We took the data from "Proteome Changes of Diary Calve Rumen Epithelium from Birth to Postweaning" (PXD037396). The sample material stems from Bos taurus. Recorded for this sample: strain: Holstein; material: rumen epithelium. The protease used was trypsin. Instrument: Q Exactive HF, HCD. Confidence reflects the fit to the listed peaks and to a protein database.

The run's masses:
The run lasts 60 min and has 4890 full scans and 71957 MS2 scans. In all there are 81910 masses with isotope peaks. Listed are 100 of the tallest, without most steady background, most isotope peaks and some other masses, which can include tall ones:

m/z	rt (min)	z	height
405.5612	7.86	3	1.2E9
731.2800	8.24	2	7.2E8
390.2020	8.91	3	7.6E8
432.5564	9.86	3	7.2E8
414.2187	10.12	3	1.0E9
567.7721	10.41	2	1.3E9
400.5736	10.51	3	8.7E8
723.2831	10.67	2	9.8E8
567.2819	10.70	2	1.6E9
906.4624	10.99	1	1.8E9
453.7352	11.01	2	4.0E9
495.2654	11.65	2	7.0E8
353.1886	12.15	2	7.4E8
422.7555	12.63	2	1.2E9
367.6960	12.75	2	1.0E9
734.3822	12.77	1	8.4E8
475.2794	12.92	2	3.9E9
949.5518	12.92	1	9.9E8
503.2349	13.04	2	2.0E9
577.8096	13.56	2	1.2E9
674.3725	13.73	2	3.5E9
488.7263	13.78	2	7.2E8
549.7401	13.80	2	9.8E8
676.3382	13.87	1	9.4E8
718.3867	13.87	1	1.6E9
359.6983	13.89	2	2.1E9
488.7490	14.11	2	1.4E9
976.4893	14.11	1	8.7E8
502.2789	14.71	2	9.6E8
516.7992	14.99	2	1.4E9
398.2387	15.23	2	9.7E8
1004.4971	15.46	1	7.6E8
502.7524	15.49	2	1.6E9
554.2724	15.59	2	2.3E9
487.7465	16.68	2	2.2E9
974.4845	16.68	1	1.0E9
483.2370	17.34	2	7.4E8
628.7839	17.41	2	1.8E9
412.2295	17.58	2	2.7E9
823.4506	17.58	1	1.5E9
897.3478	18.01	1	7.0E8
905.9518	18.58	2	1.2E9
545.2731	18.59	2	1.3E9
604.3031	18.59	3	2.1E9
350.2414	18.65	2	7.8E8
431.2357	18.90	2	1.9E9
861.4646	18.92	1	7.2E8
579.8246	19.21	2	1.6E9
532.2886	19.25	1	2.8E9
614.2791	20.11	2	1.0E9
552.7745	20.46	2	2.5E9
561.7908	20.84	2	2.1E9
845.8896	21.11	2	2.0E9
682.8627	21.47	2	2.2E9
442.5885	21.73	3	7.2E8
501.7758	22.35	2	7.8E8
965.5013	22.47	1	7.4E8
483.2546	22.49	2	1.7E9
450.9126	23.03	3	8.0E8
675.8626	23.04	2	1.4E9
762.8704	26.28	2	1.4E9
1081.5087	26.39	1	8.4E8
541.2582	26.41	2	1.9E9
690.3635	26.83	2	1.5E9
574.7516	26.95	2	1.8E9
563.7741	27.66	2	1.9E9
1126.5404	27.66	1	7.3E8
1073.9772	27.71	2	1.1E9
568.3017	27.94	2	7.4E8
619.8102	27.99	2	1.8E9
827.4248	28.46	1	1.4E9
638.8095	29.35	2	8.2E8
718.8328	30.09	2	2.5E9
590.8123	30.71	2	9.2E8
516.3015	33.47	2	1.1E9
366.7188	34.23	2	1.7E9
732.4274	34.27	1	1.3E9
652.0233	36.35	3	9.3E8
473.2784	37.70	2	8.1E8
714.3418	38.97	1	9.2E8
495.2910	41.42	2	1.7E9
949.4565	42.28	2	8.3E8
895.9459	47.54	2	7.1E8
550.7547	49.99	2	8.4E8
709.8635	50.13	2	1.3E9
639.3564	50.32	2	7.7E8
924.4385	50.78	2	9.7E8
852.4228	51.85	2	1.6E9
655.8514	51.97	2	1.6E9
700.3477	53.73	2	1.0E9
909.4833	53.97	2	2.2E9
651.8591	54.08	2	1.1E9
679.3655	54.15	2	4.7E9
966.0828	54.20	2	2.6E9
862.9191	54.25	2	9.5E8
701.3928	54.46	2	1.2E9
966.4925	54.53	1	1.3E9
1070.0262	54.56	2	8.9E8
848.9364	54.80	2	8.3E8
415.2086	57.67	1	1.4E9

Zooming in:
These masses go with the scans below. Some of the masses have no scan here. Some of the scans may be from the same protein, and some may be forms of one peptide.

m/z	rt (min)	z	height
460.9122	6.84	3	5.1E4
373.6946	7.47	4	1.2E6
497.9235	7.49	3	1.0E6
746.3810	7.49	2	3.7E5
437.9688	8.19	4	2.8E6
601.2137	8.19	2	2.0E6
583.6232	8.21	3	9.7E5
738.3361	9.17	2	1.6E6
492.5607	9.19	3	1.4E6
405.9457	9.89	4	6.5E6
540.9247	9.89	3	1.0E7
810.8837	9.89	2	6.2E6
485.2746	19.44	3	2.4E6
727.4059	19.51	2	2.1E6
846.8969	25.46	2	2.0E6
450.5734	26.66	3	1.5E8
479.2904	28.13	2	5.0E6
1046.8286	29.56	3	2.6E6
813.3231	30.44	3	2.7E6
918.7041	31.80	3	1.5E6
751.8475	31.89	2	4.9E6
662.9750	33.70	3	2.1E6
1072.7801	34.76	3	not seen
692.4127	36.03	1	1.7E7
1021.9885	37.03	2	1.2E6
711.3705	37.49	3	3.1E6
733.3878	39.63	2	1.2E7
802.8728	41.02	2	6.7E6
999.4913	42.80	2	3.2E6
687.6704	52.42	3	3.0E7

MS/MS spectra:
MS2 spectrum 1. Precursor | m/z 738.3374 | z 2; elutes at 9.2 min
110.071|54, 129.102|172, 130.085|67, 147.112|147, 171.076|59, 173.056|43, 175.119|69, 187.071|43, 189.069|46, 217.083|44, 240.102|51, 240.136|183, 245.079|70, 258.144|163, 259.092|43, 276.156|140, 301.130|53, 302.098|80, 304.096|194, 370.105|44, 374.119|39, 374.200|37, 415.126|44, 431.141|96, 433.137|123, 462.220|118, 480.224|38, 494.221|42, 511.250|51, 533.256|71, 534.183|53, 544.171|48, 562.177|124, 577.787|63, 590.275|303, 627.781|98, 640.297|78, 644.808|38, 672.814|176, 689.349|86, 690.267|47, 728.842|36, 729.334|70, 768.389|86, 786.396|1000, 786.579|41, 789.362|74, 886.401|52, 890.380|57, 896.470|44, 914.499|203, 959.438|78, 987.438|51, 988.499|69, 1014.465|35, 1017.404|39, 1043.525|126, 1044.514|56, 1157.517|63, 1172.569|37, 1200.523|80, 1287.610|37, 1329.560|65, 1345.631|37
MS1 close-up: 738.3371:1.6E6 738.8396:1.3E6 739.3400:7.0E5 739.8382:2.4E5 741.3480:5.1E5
Peak labels:
| m/z | ion |
|---|---|
| 786.396 | y8 |
| 590.275 | y6 |
| 914.499 | y9 |
| 304.096 | b3 |
| 672.814 | y13^2 |
| 129.102 | y1-H2O |
| 258.144 | y2-H2O |
| 147.112 | y1 |
| 276.156 | y2 |
| 1043.525 | y10 |
| 562.177 | b5 |
| 433.137 | b4 |
| 462.220 | y4 |
| 431.141 | GDEE internal |
| 768.389 | y8-H2O |
| 689.349 | y7 |
| 302.098 | GDE internal |
| 1200.523 | b12 |
| 533.256 | y5 |
| 245.079 | DE internal |
| 729.334 | precursor-H2O^2 |
| 130.085 | y1-NH3 |
| 1329.560 | b13 |
| 577.787 | y11-H2O^2 |
| 534.183 | a5 |
| 886.401 | b8 |
| 511.250 | PVGAGE internal |
| 544.171 | b5-H2O |
| 690.267 | b6 |
| 189.069 | b2 |
| 896.470 | y9-H2O |
| 217.083 | DE-CO internal |
| 415.126 | b4-H2O |
| 259.092 | EE internal |
| 187.071 | GE internal |
| 173.056 | GD internal |
| 374.119 | DEE internal |
| 1172.569 | y11 |
| 1287.610 | y12 |
| 1014.465 | b10 |
Peptide call: MGDEEKPVGAGEEK
Confidence: 0.99
From: Threonine--tRNA ligase 1, cytoplasmic (TARS1, Q3ZBV8)

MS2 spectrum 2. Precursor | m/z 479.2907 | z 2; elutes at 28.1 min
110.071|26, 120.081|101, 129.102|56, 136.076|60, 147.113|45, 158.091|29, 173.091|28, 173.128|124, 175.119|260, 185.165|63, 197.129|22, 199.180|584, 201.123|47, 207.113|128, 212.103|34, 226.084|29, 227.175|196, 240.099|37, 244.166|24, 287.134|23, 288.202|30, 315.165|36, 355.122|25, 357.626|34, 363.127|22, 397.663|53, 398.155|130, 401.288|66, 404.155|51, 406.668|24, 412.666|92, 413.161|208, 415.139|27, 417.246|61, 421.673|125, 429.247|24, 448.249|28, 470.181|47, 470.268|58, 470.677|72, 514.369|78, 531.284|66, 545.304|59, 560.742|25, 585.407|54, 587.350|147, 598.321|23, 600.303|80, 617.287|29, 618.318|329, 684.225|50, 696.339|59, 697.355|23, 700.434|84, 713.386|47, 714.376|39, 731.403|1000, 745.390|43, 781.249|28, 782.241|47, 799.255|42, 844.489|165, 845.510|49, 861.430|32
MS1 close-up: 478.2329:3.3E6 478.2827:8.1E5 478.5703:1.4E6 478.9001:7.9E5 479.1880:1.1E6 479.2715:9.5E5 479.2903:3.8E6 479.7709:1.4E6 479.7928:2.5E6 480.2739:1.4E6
Peak labels:
| m/z | ion |
|---|---|
| 731.403 | y6 |
| 199.180 | a2 |
| 618.318 | y5 |
| 175.119 | y1 |
| 227.175 | b2 |
| 844.489 | y7 |
| 173.128 | LS-CO internal |
| 531.284 | y4 |
| 417.246 | y3 |
| 713.386 | y6-H2O |
| 201.123 | LS internal |
| 714.376 | y6-NH3 |
| 315.165 | LSN internal |
| 158.091 | y1-NH3 |
| 287.134 | y2-NH3 |
Peptide call: IILSNIER
Confidence: 0.99
From: Inositol monophosphatase 1 (IMPA1, P20456)

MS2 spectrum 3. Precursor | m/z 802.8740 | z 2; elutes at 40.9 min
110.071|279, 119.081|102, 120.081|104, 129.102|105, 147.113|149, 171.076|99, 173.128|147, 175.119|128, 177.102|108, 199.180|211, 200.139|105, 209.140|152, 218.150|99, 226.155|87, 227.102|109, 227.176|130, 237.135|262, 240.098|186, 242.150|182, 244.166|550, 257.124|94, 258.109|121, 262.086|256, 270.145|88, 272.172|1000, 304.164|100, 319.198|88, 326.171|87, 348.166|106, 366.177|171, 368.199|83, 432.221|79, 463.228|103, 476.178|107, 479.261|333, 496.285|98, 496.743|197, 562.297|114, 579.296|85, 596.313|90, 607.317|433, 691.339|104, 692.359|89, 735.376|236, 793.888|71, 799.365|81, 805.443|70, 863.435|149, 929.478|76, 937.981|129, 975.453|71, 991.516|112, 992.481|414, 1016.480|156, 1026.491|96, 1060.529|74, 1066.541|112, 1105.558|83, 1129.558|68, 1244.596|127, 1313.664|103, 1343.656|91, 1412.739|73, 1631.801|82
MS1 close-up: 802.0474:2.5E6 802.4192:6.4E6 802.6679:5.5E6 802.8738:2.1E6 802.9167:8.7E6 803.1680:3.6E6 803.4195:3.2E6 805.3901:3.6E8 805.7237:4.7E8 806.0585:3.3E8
Peak labels:
| m/z | ion |
|---|---|
| 272.172 | y2 |
| 262.086 | b2 |
| 1016.480 | y8 |
| 175.119 | y1 |
| 1244.596 | y10 |
| 476.178 | b4 |
| 1343.656 | y11 |
| 1129.558 | y9 |
Peptide call: TC(cam)VDINEC(cam)LLDPR
Confidence: 0.99
From: Fibrillin-1 (FBN1, P98133)

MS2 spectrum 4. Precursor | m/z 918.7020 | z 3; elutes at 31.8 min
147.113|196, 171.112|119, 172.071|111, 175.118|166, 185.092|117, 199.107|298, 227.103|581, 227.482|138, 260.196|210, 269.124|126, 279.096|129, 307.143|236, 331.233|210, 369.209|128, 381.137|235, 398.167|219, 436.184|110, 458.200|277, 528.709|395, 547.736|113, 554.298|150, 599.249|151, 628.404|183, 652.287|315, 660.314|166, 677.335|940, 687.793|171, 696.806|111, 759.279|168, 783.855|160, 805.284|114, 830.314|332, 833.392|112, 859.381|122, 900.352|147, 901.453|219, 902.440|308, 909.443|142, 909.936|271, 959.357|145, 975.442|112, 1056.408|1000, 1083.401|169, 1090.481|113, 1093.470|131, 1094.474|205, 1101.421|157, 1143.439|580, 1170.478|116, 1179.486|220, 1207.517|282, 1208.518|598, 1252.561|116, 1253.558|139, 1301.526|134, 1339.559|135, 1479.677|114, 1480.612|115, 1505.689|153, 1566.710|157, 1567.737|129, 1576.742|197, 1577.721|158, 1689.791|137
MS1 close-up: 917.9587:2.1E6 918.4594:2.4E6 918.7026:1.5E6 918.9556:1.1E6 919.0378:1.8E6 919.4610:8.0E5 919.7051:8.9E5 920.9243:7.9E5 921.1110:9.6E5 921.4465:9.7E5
Peak labels:
| m/z | ion |
|---|---|
| 1056.408 | y8 |
| 1143.439 | y9 |
| 528.709 | y8^2 |
| 830.314 | y6 |
| 307.143 | y2 |
| 381.137 | b4-NH3 |
| 398.167 | b4 |
| 147.113 | y1 |
| 759.279 | y5 |
| 599.249 | y4 |
| 959.357 | y7 |
| 269.124 | b3 |
| 172.071 | b2 |
| 436.184 | y3 |
Peptide call: GNPEPPASGEMDDNSLSPEAC(cam)YEC(cam)K
Confidence: 0.99
From: Fibrillin-1 (FBN1, P98133)
Likely also present: REGDVAAC(cam)YANPSLALK (2+, m/z 917.96): y2 260.196, y3 331.233, b4 458.200, y6 628.404, b10 1093.470, b11 1207.517

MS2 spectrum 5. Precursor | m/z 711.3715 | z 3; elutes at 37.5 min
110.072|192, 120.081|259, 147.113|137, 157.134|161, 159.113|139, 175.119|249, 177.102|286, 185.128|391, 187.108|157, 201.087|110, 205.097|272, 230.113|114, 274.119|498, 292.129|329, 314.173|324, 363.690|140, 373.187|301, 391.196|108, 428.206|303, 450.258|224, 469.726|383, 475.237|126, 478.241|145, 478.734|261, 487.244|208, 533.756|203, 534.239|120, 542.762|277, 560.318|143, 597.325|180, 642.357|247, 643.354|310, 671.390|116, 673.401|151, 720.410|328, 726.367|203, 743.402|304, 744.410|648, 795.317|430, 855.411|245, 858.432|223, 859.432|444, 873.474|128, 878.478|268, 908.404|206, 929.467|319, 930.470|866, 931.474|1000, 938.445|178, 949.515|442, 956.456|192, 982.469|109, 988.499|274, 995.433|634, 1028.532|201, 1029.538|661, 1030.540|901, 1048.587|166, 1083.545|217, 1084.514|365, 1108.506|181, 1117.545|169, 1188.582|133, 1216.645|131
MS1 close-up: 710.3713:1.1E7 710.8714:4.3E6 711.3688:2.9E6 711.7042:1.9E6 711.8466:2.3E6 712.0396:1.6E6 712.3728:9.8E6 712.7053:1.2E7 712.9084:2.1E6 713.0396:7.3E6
Peak labels:
| m/z | ion |
|---|---|
| 949.515 | y9 |
| 469.726 | b8-H2O^2 |
| 1084.514 | b9 |
| 720.410 | y6 |
| 428.206 | b7^2 |
| 542.762 | b9^2 |
| 988.499 | y18^2 |
| 878.478 | y8 |
| 478.734 | b8^2 |
| 120.081 | F immonium |
| 855.411 | b7 |
| 450.258 | b4 |
| 726.367 | b6 |
| 533.756 | b9-H2O^2 |
| 956.456 | b8 |
| 110.072 | H immonium |
| 597.325 | b5 |
| 938.445 | b8-H2O |
| 1048.587 | y10 |
| 363.690 | b6^2 |
| 147.113 | y1 |
| 475.237 | PMFV internal |
| 230.113 | AGT internal |
Peptide call: RGHVFEETQVAGTPMFVVK
Confidence: 0.99
From: Elongation factor 2 (EEF2, Q3SYU2)

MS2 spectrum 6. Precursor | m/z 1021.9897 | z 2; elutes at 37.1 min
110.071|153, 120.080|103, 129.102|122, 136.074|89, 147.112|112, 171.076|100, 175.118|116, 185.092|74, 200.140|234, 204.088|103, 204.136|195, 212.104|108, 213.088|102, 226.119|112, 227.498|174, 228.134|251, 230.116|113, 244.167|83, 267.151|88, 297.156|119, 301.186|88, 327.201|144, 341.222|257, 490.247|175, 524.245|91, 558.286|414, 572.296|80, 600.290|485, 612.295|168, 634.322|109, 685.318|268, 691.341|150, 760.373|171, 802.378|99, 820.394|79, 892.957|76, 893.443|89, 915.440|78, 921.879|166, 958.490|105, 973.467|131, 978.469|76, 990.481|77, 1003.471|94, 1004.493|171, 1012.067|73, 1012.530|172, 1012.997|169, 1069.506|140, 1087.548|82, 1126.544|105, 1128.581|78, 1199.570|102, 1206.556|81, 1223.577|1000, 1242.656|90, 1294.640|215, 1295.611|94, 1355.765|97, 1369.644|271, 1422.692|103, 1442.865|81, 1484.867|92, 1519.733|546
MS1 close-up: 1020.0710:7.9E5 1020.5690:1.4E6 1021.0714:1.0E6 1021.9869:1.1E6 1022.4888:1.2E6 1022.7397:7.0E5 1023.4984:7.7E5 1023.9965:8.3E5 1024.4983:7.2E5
Peak labels:
| m/z | ion |
|---|---|
| 1223.577 | y13 |
| 1519.733 | y17 |
| 1294.640 | y14 |
| 490.247 | y4 |
| 760.373 | y17^2 |
| 1012.997 | precursor-H2O^2 |
| 612.295 | y13^2 |
| 1069.506 | y11 |
| 297.156 | PGAA internal |
| 175.118 | y1 |
| 226.119 | PGA internal |
| 212.104 | GPG internal |
| 1126.544 | y12 |
| 1422.692 | y16 |
| 120.080 | F immonium |
| 802.378 | b8-H2O |
| 524.245 | b4 |
| 267.151 | a2 |
| 1206.556 | y13-NH3 |
| 820.394 | b8 |
| 915.440 | y9 |
Peptide call: FFQTPGAAPGPGPAAADMPSR
Confidence: 0.90
From: MICAL like 2 (MICALL2, F6REL8)

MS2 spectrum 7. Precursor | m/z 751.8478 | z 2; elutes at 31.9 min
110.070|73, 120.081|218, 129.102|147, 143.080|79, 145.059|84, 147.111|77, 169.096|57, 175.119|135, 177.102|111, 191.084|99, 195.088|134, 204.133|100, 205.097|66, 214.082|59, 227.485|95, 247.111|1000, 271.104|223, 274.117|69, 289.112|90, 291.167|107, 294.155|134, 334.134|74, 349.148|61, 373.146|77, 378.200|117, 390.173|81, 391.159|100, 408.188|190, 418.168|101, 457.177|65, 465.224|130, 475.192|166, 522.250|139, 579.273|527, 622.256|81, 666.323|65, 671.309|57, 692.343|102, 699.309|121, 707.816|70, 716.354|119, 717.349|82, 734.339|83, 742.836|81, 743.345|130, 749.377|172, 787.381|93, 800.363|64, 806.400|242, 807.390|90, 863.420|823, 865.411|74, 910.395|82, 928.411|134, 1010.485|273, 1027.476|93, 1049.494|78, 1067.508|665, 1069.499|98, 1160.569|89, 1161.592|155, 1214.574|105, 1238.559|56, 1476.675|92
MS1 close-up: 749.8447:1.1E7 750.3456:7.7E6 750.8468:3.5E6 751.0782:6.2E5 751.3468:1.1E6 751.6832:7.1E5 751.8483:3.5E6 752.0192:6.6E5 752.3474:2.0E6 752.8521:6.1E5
Peak labels:
| m/z | ion |
|---|---|
| 247.111 | y2 |
| 120.081 | F immonium |
| 195.088 | b2 |
| 928.411 | b8 |
| 294.155 | b3 |
| 743.345 | precursor-NH3^2 |
| 699.309 | b6 |
| 787.381 | y8-NH3 |
| 1027.476 | b9 |
| 910.395 | b8-H2O |
| 742.836 | precursor-H2O^2 |
| 110.070 | H immonium |
| 800.363 | b7 |
| 671.309 | a6 |
| 1238.559 | b12-H2O |
Peptide call: GHVFEETQVAGTPM
Confidence: 0.99
From: Elongation factor 2 (EEF2, Q3SYU2)

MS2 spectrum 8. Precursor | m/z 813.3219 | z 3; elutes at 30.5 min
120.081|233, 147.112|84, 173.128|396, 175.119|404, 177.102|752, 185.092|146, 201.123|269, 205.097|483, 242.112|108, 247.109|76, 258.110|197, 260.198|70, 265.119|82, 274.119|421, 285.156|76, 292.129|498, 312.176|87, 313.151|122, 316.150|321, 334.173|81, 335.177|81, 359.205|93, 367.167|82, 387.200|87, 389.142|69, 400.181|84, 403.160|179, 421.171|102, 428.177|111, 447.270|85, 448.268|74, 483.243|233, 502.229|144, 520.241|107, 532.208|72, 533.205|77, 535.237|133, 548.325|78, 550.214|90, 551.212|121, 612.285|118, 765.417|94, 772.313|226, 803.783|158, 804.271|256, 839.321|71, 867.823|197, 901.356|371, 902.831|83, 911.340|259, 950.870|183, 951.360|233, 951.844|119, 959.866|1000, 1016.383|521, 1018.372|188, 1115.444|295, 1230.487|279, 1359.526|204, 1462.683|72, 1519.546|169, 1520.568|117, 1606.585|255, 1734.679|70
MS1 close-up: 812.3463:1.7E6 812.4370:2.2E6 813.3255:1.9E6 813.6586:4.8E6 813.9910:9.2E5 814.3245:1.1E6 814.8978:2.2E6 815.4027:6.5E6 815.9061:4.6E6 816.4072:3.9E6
Peak labels:
| m/z | ion |
|---|---|
| 959.866 | y17^2 |
| 177.102 | a2 |
| 1016.383 | y8 |
| 292.129 | b3 |
| 205.097 | b2 |
| 274.119 | b3-H2O |
| 175.119 | y1 |
| 173.128 | SL-CO internal |
| 901.356 | y7 |
| 316.150 | SLD internal |
| 1115.444 | y9 |
| 1230.487 | y10 |
| 201.123 | SL internal |
| 911.340 | y16^2 |
| 1606.585 | y13 |
| 951.360 | y17-NH3^2 |
| 483.243 | y4 |
| 120.081 | F immonium |
| 772.313 | y6 |
| 1359.526 | y11 |
| 867.823 | y15^2 |
| 950.870 | y17-H2O^2 |
| 1519.546 | y12 |
| 803.783 | y13^2 |
| 185.092 | PS internal |
| 502.229 | b5-H2O |
| 313.151 | PSGA internal |
| 612.285 | y5 |
| 242.112 | PSG internal |
| 520.241 | b5 |
| 312.176 | y2 |
| 387.200 | b4-H2O |
| 400.181 | PSGAS internal |
| 902.831 | y16-NH3^2 |
| 839.321 | y14^2 |
Peptide call: GFSLDPSGASC(cam)EDVDEC(cam)EGNHR
Confidence: 0.99
From: Fibrillin-1 (FBN1, P98133)

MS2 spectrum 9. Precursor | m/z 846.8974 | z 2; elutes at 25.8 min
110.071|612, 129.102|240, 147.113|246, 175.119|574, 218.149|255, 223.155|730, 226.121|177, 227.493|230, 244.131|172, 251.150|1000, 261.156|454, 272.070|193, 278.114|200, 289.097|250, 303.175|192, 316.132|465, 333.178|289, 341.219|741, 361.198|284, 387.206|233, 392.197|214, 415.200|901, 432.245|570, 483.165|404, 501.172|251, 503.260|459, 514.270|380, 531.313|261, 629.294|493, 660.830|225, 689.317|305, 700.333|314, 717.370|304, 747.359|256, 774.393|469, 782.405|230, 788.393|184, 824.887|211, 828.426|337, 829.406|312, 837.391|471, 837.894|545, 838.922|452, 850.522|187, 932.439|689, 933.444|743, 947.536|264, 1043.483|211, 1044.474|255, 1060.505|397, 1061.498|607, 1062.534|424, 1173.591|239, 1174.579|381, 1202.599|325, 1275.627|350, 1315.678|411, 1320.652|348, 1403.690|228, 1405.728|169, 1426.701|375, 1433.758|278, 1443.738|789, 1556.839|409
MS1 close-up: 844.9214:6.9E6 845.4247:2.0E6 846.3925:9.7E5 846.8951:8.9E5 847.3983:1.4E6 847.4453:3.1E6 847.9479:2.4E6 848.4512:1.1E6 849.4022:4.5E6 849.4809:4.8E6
Peak labels: nothing assigned
Peptide call: no confident match
Part of the spectrum fits: QC(cam)QTLQGSVADAEQR (2+, m/z 845.89): y1 175.119, b2 289.097, y2 303.175, y4 503.260, y6 689.317, y7 788.393, y9 932.439, y10 1060.505, y11 1173.591

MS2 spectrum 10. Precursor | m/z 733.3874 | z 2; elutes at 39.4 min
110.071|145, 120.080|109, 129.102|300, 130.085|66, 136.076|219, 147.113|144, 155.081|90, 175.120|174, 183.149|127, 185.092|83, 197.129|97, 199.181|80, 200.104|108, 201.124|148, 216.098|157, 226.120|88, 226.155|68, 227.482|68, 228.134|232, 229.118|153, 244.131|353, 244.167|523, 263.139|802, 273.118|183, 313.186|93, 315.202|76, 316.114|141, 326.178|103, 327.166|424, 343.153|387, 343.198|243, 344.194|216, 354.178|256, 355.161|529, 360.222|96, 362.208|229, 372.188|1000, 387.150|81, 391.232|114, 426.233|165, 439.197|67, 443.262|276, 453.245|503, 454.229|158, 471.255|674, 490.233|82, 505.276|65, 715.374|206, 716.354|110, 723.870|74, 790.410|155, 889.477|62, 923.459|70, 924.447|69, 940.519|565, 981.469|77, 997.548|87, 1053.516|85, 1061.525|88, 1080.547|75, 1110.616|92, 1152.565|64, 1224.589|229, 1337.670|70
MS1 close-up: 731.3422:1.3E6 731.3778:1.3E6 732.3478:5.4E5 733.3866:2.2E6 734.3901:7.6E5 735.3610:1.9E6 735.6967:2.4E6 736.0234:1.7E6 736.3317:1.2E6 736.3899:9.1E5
Peak labels:
| m/z | ion |
|---|---|
| 1224.589 | y10 |
| 136.076 | Y immonium |
| 175.120 | y1 |
| 790.410 | y6 |
| 120.080 | F immonium |
| 1061.525 | y9 |
| 1337.670 | y11 |
| 889.477 | y7 |
Peptide call: KLYGDVPFIEER
Confidence: 0.90
From: CTP synthase 2 (CTPS2, Q1RMS2)

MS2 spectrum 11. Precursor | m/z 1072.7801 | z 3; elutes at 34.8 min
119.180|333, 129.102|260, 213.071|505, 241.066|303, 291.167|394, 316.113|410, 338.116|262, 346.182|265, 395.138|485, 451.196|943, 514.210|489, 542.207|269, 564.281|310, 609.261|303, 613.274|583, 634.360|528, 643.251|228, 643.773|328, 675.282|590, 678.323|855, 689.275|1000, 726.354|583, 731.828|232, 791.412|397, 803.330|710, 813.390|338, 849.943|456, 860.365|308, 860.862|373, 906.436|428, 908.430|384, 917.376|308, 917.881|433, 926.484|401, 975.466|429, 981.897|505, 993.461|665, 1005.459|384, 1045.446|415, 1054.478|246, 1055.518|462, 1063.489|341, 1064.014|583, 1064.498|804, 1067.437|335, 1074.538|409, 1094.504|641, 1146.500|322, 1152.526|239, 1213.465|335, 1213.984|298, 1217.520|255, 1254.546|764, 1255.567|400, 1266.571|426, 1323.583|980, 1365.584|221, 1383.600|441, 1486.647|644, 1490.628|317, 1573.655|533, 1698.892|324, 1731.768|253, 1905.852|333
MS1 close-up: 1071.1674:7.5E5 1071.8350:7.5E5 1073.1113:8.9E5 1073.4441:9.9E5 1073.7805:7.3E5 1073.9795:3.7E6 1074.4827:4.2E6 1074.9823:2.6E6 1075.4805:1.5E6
Peak labels:
| m/z | ion |
|---|---|
| 689.275 | b12^2 |
| 451.196 | y4 |
| 678.323 | y6 |
| 1254.546 | y11 |
| 803.330 | b14^2 |
| 993.461 | y9 |
| 1094.504 | y10 |
| 213.071 | a2 |
| 981.897 | b17^2 |
| 514.210 | b9-H2O^2 |
| 395.138 | b4 |
| 1383.600 | y12 |
| 917.881 | b16^2 isotope |
| 975.466 | y9-H2O |
| 906.436 | y8 |
| 1045.446 | b9 |
| 791.412 | y7 |
| 291.167 | y3 |
| 860.862 | b15^2 isotope |
| 1213.465 | b21^2 |
| 1490.628 | b13 |
| 564.281 | y5 |
| 917.376 | b16^2 |
| 860.365 | b15^2 |
| 609.261 | b11^2 |
| 241.066 | b2 |
| 542.207 | b5 |
| 338.116 | b3 |
| 129.102 | y1-H2O |
| 1217.520 | b11 |
| 643.251 | b6 |
| 1365.584 | y12-H2O |
Peptide call: C(pyrocam)PPGFTQHHTAC(cam)IDNNEC(cam)TSDINLC(cam)GSK
Confidence: 0.75
From: Fibrillin-1 (FBN1, P98133), if the peptide is right

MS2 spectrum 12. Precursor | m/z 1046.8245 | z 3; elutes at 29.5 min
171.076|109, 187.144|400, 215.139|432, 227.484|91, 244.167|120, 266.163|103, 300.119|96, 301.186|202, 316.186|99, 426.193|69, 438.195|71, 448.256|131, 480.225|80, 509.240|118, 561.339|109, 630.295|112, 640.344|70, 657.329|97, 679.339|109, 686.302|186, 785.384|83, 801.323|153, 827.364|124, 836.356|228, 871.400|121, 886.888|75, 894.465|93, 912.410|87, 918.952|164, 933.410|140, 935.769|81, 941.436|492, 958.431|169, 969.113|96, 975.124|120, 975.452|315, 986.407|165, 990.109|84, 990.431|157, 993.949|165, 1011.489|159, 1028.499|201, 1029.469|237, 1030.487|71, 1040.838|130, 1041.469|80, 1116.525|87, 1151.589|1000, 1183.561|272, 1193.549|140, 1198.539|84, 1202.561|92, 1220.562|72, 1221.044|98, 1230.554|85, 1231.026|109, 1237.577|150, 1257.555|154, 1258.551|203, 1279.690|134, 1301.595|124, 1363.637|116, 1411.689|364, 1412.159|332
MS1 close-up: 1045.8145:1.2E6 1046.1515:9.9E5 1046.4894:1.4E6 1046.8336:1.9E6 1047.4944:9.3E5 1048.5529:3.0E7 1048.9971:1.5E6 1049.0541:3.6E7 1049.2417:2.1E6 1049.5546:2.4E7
Peak labels:
| m/z | ion |
|---|---|
| 1151.589 | y10 |
| 941.436 | y25^3 |
| 215.139 | b2 |
| 187.144 | a2 |
| 975.452 | y26^3 isotope |
| 301.186 | y3 |
| 993.949 | b18^2 |
| 918.952 | y15^2 |
| 1011.489 | y17^2 |
| 1237.577 | y21^2 |
| 1193.549 | y20-NH3^2 |
| 1279.690 | y11 |
| 448.256 | y4 |
| 1301.595 | b13 |
| 244.167 | y2 |
| 975.124 | y26^3 |
| 561.339 | y5 |
| 316.186 | b3 |
| 640.344 | y11^2 |
| 426.193 | C(cam)HK internal |
Peptide call: TLTPGGHAEHDGQPYC(cam)HKPC(cam)YGILFGPK at M+1
Confidence: 0.90
From: Cysteine-rich protein 2 (CRIP2, Q0VFX8)

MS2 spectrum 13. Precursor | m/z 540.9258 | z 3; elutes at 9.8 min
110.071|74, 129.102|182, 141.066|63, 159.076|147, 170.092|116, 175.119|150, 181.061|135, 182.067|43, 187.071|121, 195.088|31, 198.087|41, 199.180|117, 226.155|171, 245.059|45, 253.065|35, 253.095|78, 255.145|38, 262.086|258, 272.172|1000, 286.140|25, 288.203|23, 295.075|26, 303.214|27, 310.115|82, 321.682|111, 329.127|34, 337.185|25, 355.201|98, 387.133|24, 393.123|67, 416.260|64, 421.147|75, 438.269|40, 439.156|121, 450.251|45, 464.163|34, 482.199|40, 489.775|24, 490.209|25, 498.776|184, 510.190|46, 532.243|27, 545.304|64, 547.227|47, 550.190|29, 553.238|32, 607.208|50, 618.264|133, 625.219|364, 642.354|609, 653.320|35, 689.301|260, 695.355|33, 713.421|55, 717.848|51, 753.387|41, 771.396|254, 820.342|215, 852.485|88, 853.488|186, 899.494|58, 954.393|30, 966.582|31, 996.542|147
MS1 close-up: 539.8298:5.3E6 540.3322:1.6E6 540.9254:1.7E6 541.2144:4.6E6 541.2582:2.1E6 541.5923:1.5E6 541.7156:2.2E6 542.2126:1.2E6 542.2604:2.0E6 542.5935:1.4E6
Peak labels:
| m/z | ion |
|---|---|
| 642.354 | y5 |
| 625.219 | b6 |
| 771.396 | y6 |
| 498.776 | y8^2 |
| 175.119 | y1 |
| 159.076 | a2 |
| 996.542 | y8 |
| 187.071 | b2 |
| 439.156 | EGHD internal |
| 321.682 | y5^2 |
| 310.115 | GHD internal |
| 110.071 | H immonium |
| 545.304 | y4 |
| 416.260 | y3 |
| 899.494 | y7 |
| 717.848 | y12^2 |
| 607.208 | b6-H2O |
| 510.190 | b5 |
| 450.251 | y7^2 |
| 753.387 | y6-H2O |
| 482.199 | a5 |
| 653.320 | y11^2 |
| 490.209 | b9^2 |
| 489.775 | y8-H2O^2 |
| 288.203 | y2 |
Peptide call: GEEGHDPKEPEQLR
Confidence: 0.99
From: Heterogeneous nuclear ribonucleoprotein A3 (HNRNPA3, A0AAA9TZ00)
Likely also present: NMM(ox)AAC(cam)DPR (2+, m/z 541.21): y2 272.172, b3 393.123, b4 464.163, y4 547.227, y5 618.264, y6 689.301

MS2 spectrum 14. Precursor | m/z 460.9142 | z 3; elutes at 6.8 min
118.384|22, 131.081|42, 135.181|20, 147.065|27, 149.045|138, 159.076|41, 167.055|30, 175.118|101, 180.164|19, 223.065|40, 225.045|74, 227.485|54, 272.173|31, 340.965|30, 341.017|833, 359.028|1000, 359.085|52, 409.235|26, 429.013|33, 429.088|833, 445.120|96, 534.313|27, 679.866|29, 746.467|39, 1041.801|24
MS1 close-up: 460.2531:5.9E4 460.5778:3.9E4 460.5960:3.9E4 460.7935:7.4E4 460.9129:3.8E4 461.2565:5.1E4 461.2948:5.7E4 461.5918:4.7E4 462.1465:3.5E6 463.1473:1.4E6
Peak labels: nothing assigned
Peptide call: not identified

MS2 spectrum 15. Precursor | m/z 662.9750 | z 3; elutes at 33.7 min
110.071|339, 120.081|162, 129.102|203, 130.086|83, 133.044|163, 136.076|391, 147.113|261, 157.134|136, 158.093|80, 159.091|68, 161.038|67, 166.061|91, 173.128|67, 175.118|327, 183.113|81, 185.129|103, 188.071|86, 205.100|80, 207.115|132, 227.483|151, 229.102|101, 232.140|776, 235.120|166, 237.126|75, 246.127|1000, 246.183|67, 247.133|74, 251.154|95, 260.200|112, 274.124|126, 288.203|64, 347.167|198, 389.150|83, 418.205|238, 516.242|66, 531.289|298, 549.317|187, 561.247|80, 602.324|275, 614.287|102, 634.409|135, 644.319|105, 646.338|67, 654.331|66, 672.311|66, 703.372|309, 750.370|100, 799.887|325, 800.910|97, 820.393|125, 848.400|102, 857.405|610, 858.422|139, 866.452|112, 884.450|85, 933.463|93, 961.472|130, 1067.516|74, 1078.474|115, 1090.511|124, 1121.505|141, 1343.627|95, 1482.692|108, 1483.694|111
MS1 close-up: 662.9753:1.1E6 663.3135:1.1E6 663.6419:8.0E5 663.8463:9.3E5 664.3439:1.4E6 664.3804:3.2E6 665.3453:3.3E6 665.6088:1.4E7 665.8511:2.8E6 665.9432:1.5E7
Peak labels:
| m/z | ion |
|---|---|
| 246.127 | a2 |
| 232.140 | y2 |
| 857.405 | y15^2 |
| 136.076 | Y immonium |
| 175.118 | y1 |
| 799.887 | y14^2 |
| 703.372 | y7 |
| 531.289 | y5 |
| 602.324 | y6 |
| 418.205 | y4 |
| 347.167 | y3 |
| 133.044 | a1 |
| 1121.505 | b9 |
| 157.134 | AL-CO internal |
| 961.472 | b8 |
| 274.124 | b2 |
| 866.452 | y8 |
| 1483.694 | y13-NH3 isotope |
| 1482.692 | y13-NH3 |
| 644.319 | b5 |
| 185.129 | AL internal |
| 848.400 | y15-H2O^2 |
| 750.370 | y13^2 |
| 1343.627 | y12 |
| 933.463 | a8 |
| 389.150 | b3 |
| 158.093 | y1-NH3 |
| 561.247 | b9^2 |
| 672.311 | y12^2 |
Peptide call: C(cam)IDVRPGYC(cam)YTALAN(deam)GR
Confidence: 0.99
From: Fibrillin-1 (FBN1, P98133)

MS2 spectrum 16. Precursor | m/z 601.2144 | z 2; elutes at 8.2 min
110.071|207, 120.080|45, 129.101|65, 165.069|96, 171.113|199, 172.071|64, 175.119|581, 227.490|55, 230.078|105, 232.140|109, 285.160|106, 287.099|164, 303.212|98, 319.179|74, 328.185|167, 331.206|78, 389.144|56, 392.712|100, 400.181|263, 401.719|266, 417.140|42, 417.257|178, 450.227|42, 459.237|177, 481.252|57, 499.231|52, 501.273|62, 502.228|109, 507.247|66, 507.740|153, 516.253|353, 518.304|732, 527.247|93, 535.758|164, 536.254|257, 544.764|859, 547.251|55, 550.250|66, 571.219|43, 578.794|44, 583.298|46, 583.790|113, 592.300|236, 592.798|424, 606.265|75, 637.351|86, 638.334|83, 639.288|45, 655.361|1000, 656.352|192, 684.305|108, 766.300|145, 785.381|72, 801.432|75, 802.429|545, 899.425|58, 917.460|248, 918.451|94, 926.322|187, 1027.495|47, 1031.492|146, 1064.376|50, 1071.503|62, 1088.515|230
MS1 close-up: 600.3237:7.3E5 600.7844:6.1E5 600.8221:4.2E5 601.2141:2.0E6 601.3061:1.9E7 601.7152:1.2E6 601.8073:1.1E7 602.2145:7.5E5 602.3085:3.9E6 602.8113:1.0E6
Peak labels:
| m/z | ion |
|---|---|
| 175.119 | y1 |
| 926.322 | y7 |
| 766.300 | y6 |
| 232.140 | y2 |
| 331.206 | y3 |
| 606.265 | y5 |
Peptide call: M(ox)QC(cam)C(cam)C(cam)DVGR
Confidence: 0.90
From: Fibrillin-1 (FBN1, P98133)

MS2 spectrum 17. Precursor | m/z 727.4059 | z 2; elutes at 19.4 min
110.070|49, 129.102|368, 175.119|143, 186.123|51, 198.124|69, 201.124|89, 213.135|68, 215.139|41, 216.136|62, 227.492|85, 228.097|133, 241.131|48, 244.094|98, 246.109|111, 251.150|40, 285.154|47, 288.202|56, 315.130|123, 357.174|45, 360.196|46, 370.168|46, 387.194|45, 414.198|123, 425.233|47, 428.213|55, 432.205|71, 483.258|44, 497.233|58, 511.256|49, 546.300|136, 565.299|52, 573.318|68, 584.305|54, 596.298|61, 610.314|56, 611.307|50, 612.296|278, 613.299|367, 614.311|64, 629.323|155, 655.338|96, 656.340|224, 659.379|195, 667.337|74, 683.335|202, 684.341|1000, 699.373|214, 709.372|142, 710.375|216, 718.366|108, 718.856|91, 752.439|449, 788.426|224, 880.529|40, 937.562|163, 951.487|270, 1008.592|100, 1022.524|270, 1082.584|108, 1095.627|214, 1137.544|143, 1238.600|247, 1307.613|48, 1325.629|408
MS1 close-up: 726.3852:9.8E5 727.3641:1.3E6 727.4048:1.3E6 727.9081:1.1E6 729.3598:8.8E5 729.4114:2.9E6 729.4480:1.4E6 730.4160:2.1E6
Peak labels:
| m/z | ion |
|---|---|
| 752.439 | y7 |
| 1095.627 | y11 |
| 937.562 | y9 |
| 175.119 | y1 |
| 228.097 | b3-H2O |
| 246.109 | b3 |
| 1008.592 | y10 |
| 428.213 | b5-H2O |
| 880.529 | y8 |
Peptide call: SSALSAGKPAVNVPR
Confidence: 0.99
From: PDZ and LIM domain 5 (PDLIM5, A0A3Q1N6S6)
Likely also present: KSTDAYELSVANR (2+, m/z 727.36): b2 216.136, y3 360.196, b4 432.205, y5 546.300, y6 659.379, y7 788.426, y8 951.487, y9 1022.524, y10 1137.544, y11 1238.600, y12 1325.629

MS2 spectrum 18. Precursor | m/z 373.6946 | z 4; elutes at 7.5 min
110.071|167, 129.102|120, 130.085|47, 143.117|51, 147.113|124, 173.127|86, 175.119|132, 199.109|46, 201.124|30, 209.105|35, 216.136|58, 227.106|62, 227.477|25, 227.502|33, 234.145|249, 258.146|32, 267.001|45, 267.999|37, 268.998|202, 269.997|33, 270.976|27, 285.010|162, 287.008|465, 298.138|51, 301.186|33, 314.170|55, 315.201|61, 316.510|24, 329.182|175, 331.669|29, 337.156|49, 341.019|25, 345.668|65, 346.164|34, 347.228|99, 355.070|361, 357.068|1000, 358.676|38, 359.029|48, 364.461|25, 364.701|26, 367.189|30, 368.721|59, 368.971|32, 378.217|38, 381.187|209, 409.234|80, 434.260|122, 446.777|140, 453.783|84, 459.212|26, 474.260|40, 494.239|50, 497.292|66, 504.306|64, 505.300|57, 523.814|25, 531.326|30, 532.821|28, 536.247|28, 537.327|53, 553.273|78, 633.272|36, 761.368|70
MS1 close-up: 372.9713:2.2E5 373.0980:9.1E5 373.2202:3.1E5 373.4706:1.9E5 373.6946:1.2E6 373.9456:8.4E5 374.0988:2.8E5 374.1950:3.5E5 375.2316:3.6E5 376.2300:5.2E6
Peak labels:
| m/z | ion |
|---|---|
| 234.145 | y2 |
| 381.187 | b7^2 |
| 110.071 | H immonium |
| 147.113 | y1 |
| 434.260 | y4 |
| 129.102 | y1-H2O |
| 347.228 | y3 |
| 553.273 | b5 |
| 761.368 | b7 |
| 345.668 | b6^2 |
| 216.136 | b2 |
| 505.300 | y5 |
| 298.138 | APE internal |
| 494.239 | b9^2 |
| 337.156 | b6-NH3^2 |
| 130.085 | y1-NH3 |
| 199.109 | b2-NH3 |
| 346.164 | AHH internal |
| 536.247 | b5-NH3 |
Peptide call: KSEAHHAPEASLSK
Confidence: 0.99
From: Complement factor I (CFI, A0A3Q1MIF4)

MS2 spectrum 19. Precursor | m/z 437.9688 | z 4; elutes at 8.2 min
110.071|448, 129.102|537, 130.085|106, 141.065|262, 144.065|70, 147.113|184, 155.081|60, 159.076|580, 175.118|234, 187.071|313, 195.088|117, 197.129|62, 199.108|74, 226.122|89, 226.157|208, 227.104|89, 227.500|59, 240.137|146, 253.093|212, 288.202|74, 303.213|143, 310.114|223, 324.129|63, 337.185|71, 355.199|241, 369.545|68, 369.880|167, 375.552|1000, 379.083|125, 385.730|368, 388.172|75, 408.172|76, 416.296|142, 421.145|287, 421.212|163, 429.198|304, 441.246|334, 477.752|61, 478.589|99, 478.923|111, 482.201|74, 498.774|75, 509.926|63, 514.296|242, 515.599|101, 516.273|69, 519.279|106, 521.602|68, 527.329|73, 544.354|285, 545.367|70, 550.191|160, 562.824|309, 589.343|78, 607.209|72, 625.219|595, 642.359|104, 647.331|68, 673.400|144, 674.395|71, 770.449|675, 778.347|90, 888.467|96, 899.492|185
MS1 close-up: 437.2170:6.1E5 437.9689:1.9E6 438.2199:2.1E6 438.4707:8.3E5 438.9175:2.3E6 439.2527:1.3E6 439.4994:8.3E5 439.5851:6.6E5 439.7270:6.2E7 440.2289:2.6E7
Relative to scan 13, this peptide measures about 128.09 Da heavier. Shared peaks include scan 13's b2 and b6. Shifted by that mass: that scan's y1 to 303.213 (y2 here), y2 to 416.296 (y3 here), y3 to 544.354 (y4 here), y4 to 673.400 (y5 here), y5 to 770.449 (y6 here).
Peak labels:
| m/z | ion |
|---|---|
| 375.552 | y9^3 |
| 770.449 | y6 |
| 625.219 | b6 |
| 159.076 | a2 |
| 129.102 | y1-H2O |
| 110.071 | H immonium |
| 385.730 | y6^2 |
| 441.246 | y7-H2O^2 |
| 187.071 | b2 |
| 562.824 | y9^2 |
| 544.354 | y4 |
| 514.296 | y8^2 |
| 355.199 | PKE internal |
| 310.114 | GHD internal |
| 253.093 | HD internal |
| 899.492 | y7 |
| 147.113 | y1 |
| 673.400 | y5 |
| 303.213 | y2 |
| 416.296 | y3 |
| 195.088 | GH internal |
| 478.923 | y12^3 isotope |
| 130.085 | y1-NH3 |
| 478.589 | y12^3 |
| 227.104 | EP internal |
| 199.108 | EP-CO internal |
| 527.329 | y4-NH3 |
| 607.209 | b6-H2O |
| 337.185 | PKE-H2O internal |
| 521.602 | y13^3 |
| 324.129 | EGH internal |
Peptide call: GEEGHDPKEPEQLRK
Confidence: 0.99
From: Heterogeneous nuclear ribonucleoprotein A3 (HNRNPA3, A0AAA9TZ00)

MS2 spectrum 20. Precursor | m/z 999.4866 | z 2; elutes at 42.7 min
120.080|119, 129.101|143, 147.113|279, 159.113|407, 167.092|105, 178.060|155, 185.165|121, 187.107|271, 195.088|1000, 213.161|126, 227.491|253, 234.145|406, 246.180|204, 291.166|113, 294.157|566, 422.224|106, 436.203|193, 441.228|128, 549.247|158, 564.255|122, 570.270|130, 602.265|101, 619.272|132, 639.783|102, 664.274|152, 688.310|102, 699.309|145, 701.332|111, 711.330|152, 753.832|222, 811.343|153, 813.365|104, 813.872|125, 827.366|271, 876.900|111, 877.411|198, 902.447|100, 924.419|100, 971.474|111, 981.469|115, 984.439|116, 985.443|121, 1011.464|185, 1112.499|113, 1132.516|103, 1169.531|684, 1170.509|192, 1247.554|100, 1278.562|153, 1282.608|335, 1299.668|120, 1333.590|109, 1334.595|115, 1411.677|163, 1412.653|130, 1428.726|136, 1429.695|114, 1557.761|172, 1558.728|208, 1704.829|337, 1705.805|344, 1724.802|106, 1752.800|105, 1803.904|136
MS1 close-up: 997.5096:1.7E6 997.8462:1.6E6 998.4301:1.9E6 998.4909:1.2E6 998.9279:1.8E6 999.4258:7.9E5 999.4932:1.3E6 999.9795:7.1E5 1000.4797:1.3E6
Peak labels: nothing assigned
Peptide call: no reliable match

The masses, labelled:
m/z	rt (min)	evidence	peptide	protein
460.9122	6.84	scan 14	unlabelled	-
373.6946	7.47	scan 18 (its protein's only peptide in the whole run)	KSEAHHAPEASLSK	CFI (rests on one peptide)
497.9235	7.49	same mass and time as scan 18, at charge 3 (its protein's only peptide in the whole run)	KSEAHHAPEASLSK	CFI (rests on one peptide)
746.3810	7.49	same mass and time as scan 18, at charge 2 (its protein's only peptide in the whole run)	KSEAHHAPEASLSK	CFI (rests on one peptide)
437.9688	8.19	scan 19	GEEGHDPKEPEQLRK	HNRNPA3
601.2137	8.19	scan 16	M(ox)QC(cam)C(cam)C(cam)DVGR	FBN1
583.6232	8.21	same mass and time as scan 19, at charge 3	GEEGHDPKEPEQLRK	HNRNPA3
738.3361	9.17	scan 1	MGDEEKPVGAGEEK	TARS1
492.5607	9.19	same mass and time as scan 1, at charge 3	MGDEEKPVGAGEEK	TARS1
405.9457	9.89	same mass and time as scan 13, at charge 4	GEEGHDPKEPEQLR	HNRNPA3
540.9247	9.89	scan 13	GEEGHDPKEPEQLR	HNRNPA3
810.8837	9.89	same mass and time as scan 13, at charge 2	GEEGHDPKEPEQLR	HNRNPA3
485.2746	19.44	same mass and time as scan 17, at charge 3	SSALSAGKPAVNVPR	PDLIM5
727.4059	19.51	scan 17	SSALSAGKPAVNVPR	PDLIM5
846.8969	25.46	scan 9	unlabelled	-
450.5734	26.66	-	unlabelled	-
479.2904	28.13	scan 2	IILSNIER	IMPA1
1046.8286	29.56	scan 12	TLTPGGHAEHDGQPYC(cam)HKPC(cam)YGILFGPK at M+1	CRIP2
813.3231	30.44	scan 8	GFSLDPSGASC(cam)EDVDEC(cam)EGNHR	FBN1
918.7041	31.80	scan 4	GNPEPPASGEMDDNSLSPEAC(cam)YEC(cam)K	FBN1
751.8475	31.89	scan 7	GHVFEETQVAGTPM	EEF2
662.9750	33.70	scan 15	C(cam)IDVRPGYC(cam)YTALAN(deam)GR	FBN1
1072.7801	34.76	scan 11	C(pyrocam)PPGFTQHHTAC(cam)IDNNEC(cam)TSDINLC(cam)GSK (uncertain)	FBN1, if the peptide is right
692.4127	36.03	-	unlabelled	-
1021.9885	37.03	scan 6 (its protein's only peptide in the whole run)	FFQTPGAAPGPGPAAADMPSR	MICALL2 (rests on one peptide)
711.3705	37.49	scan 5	RGHVFEETQVAGTPMFVVK	EEF2
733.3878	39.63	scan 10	KLYGDVPFIEER	CTPS2
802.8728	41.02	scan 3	TC(cam)VDINEC(cam)LLDPR	FBN1
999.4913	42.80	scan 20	unlabelled	-
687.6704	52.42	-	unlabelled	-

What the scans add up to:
- Scans 3, 4, 8, 15 and 16: 5 peptides of Fibrillin-1 (FBN1, P98133). These scans cover residues 328-344, 356-364, 1970-1982, 2555-2576 and 2695-2719 of its 2871 residues. Scan 11 may belong here too.
- Scans 5 and 7: 2 peptides of Elongation factor 2 (EEF2, Q3SYU2). These scans cover residues 767-785 of its 858 residues.
- Scans 13 and 19: 2 peptides of Heterogeneous nuclear ribonucleoprotein A3 (HNRNPA3, A0AAA9TZ00). These scans cover residues 22-36 of its 380 residues.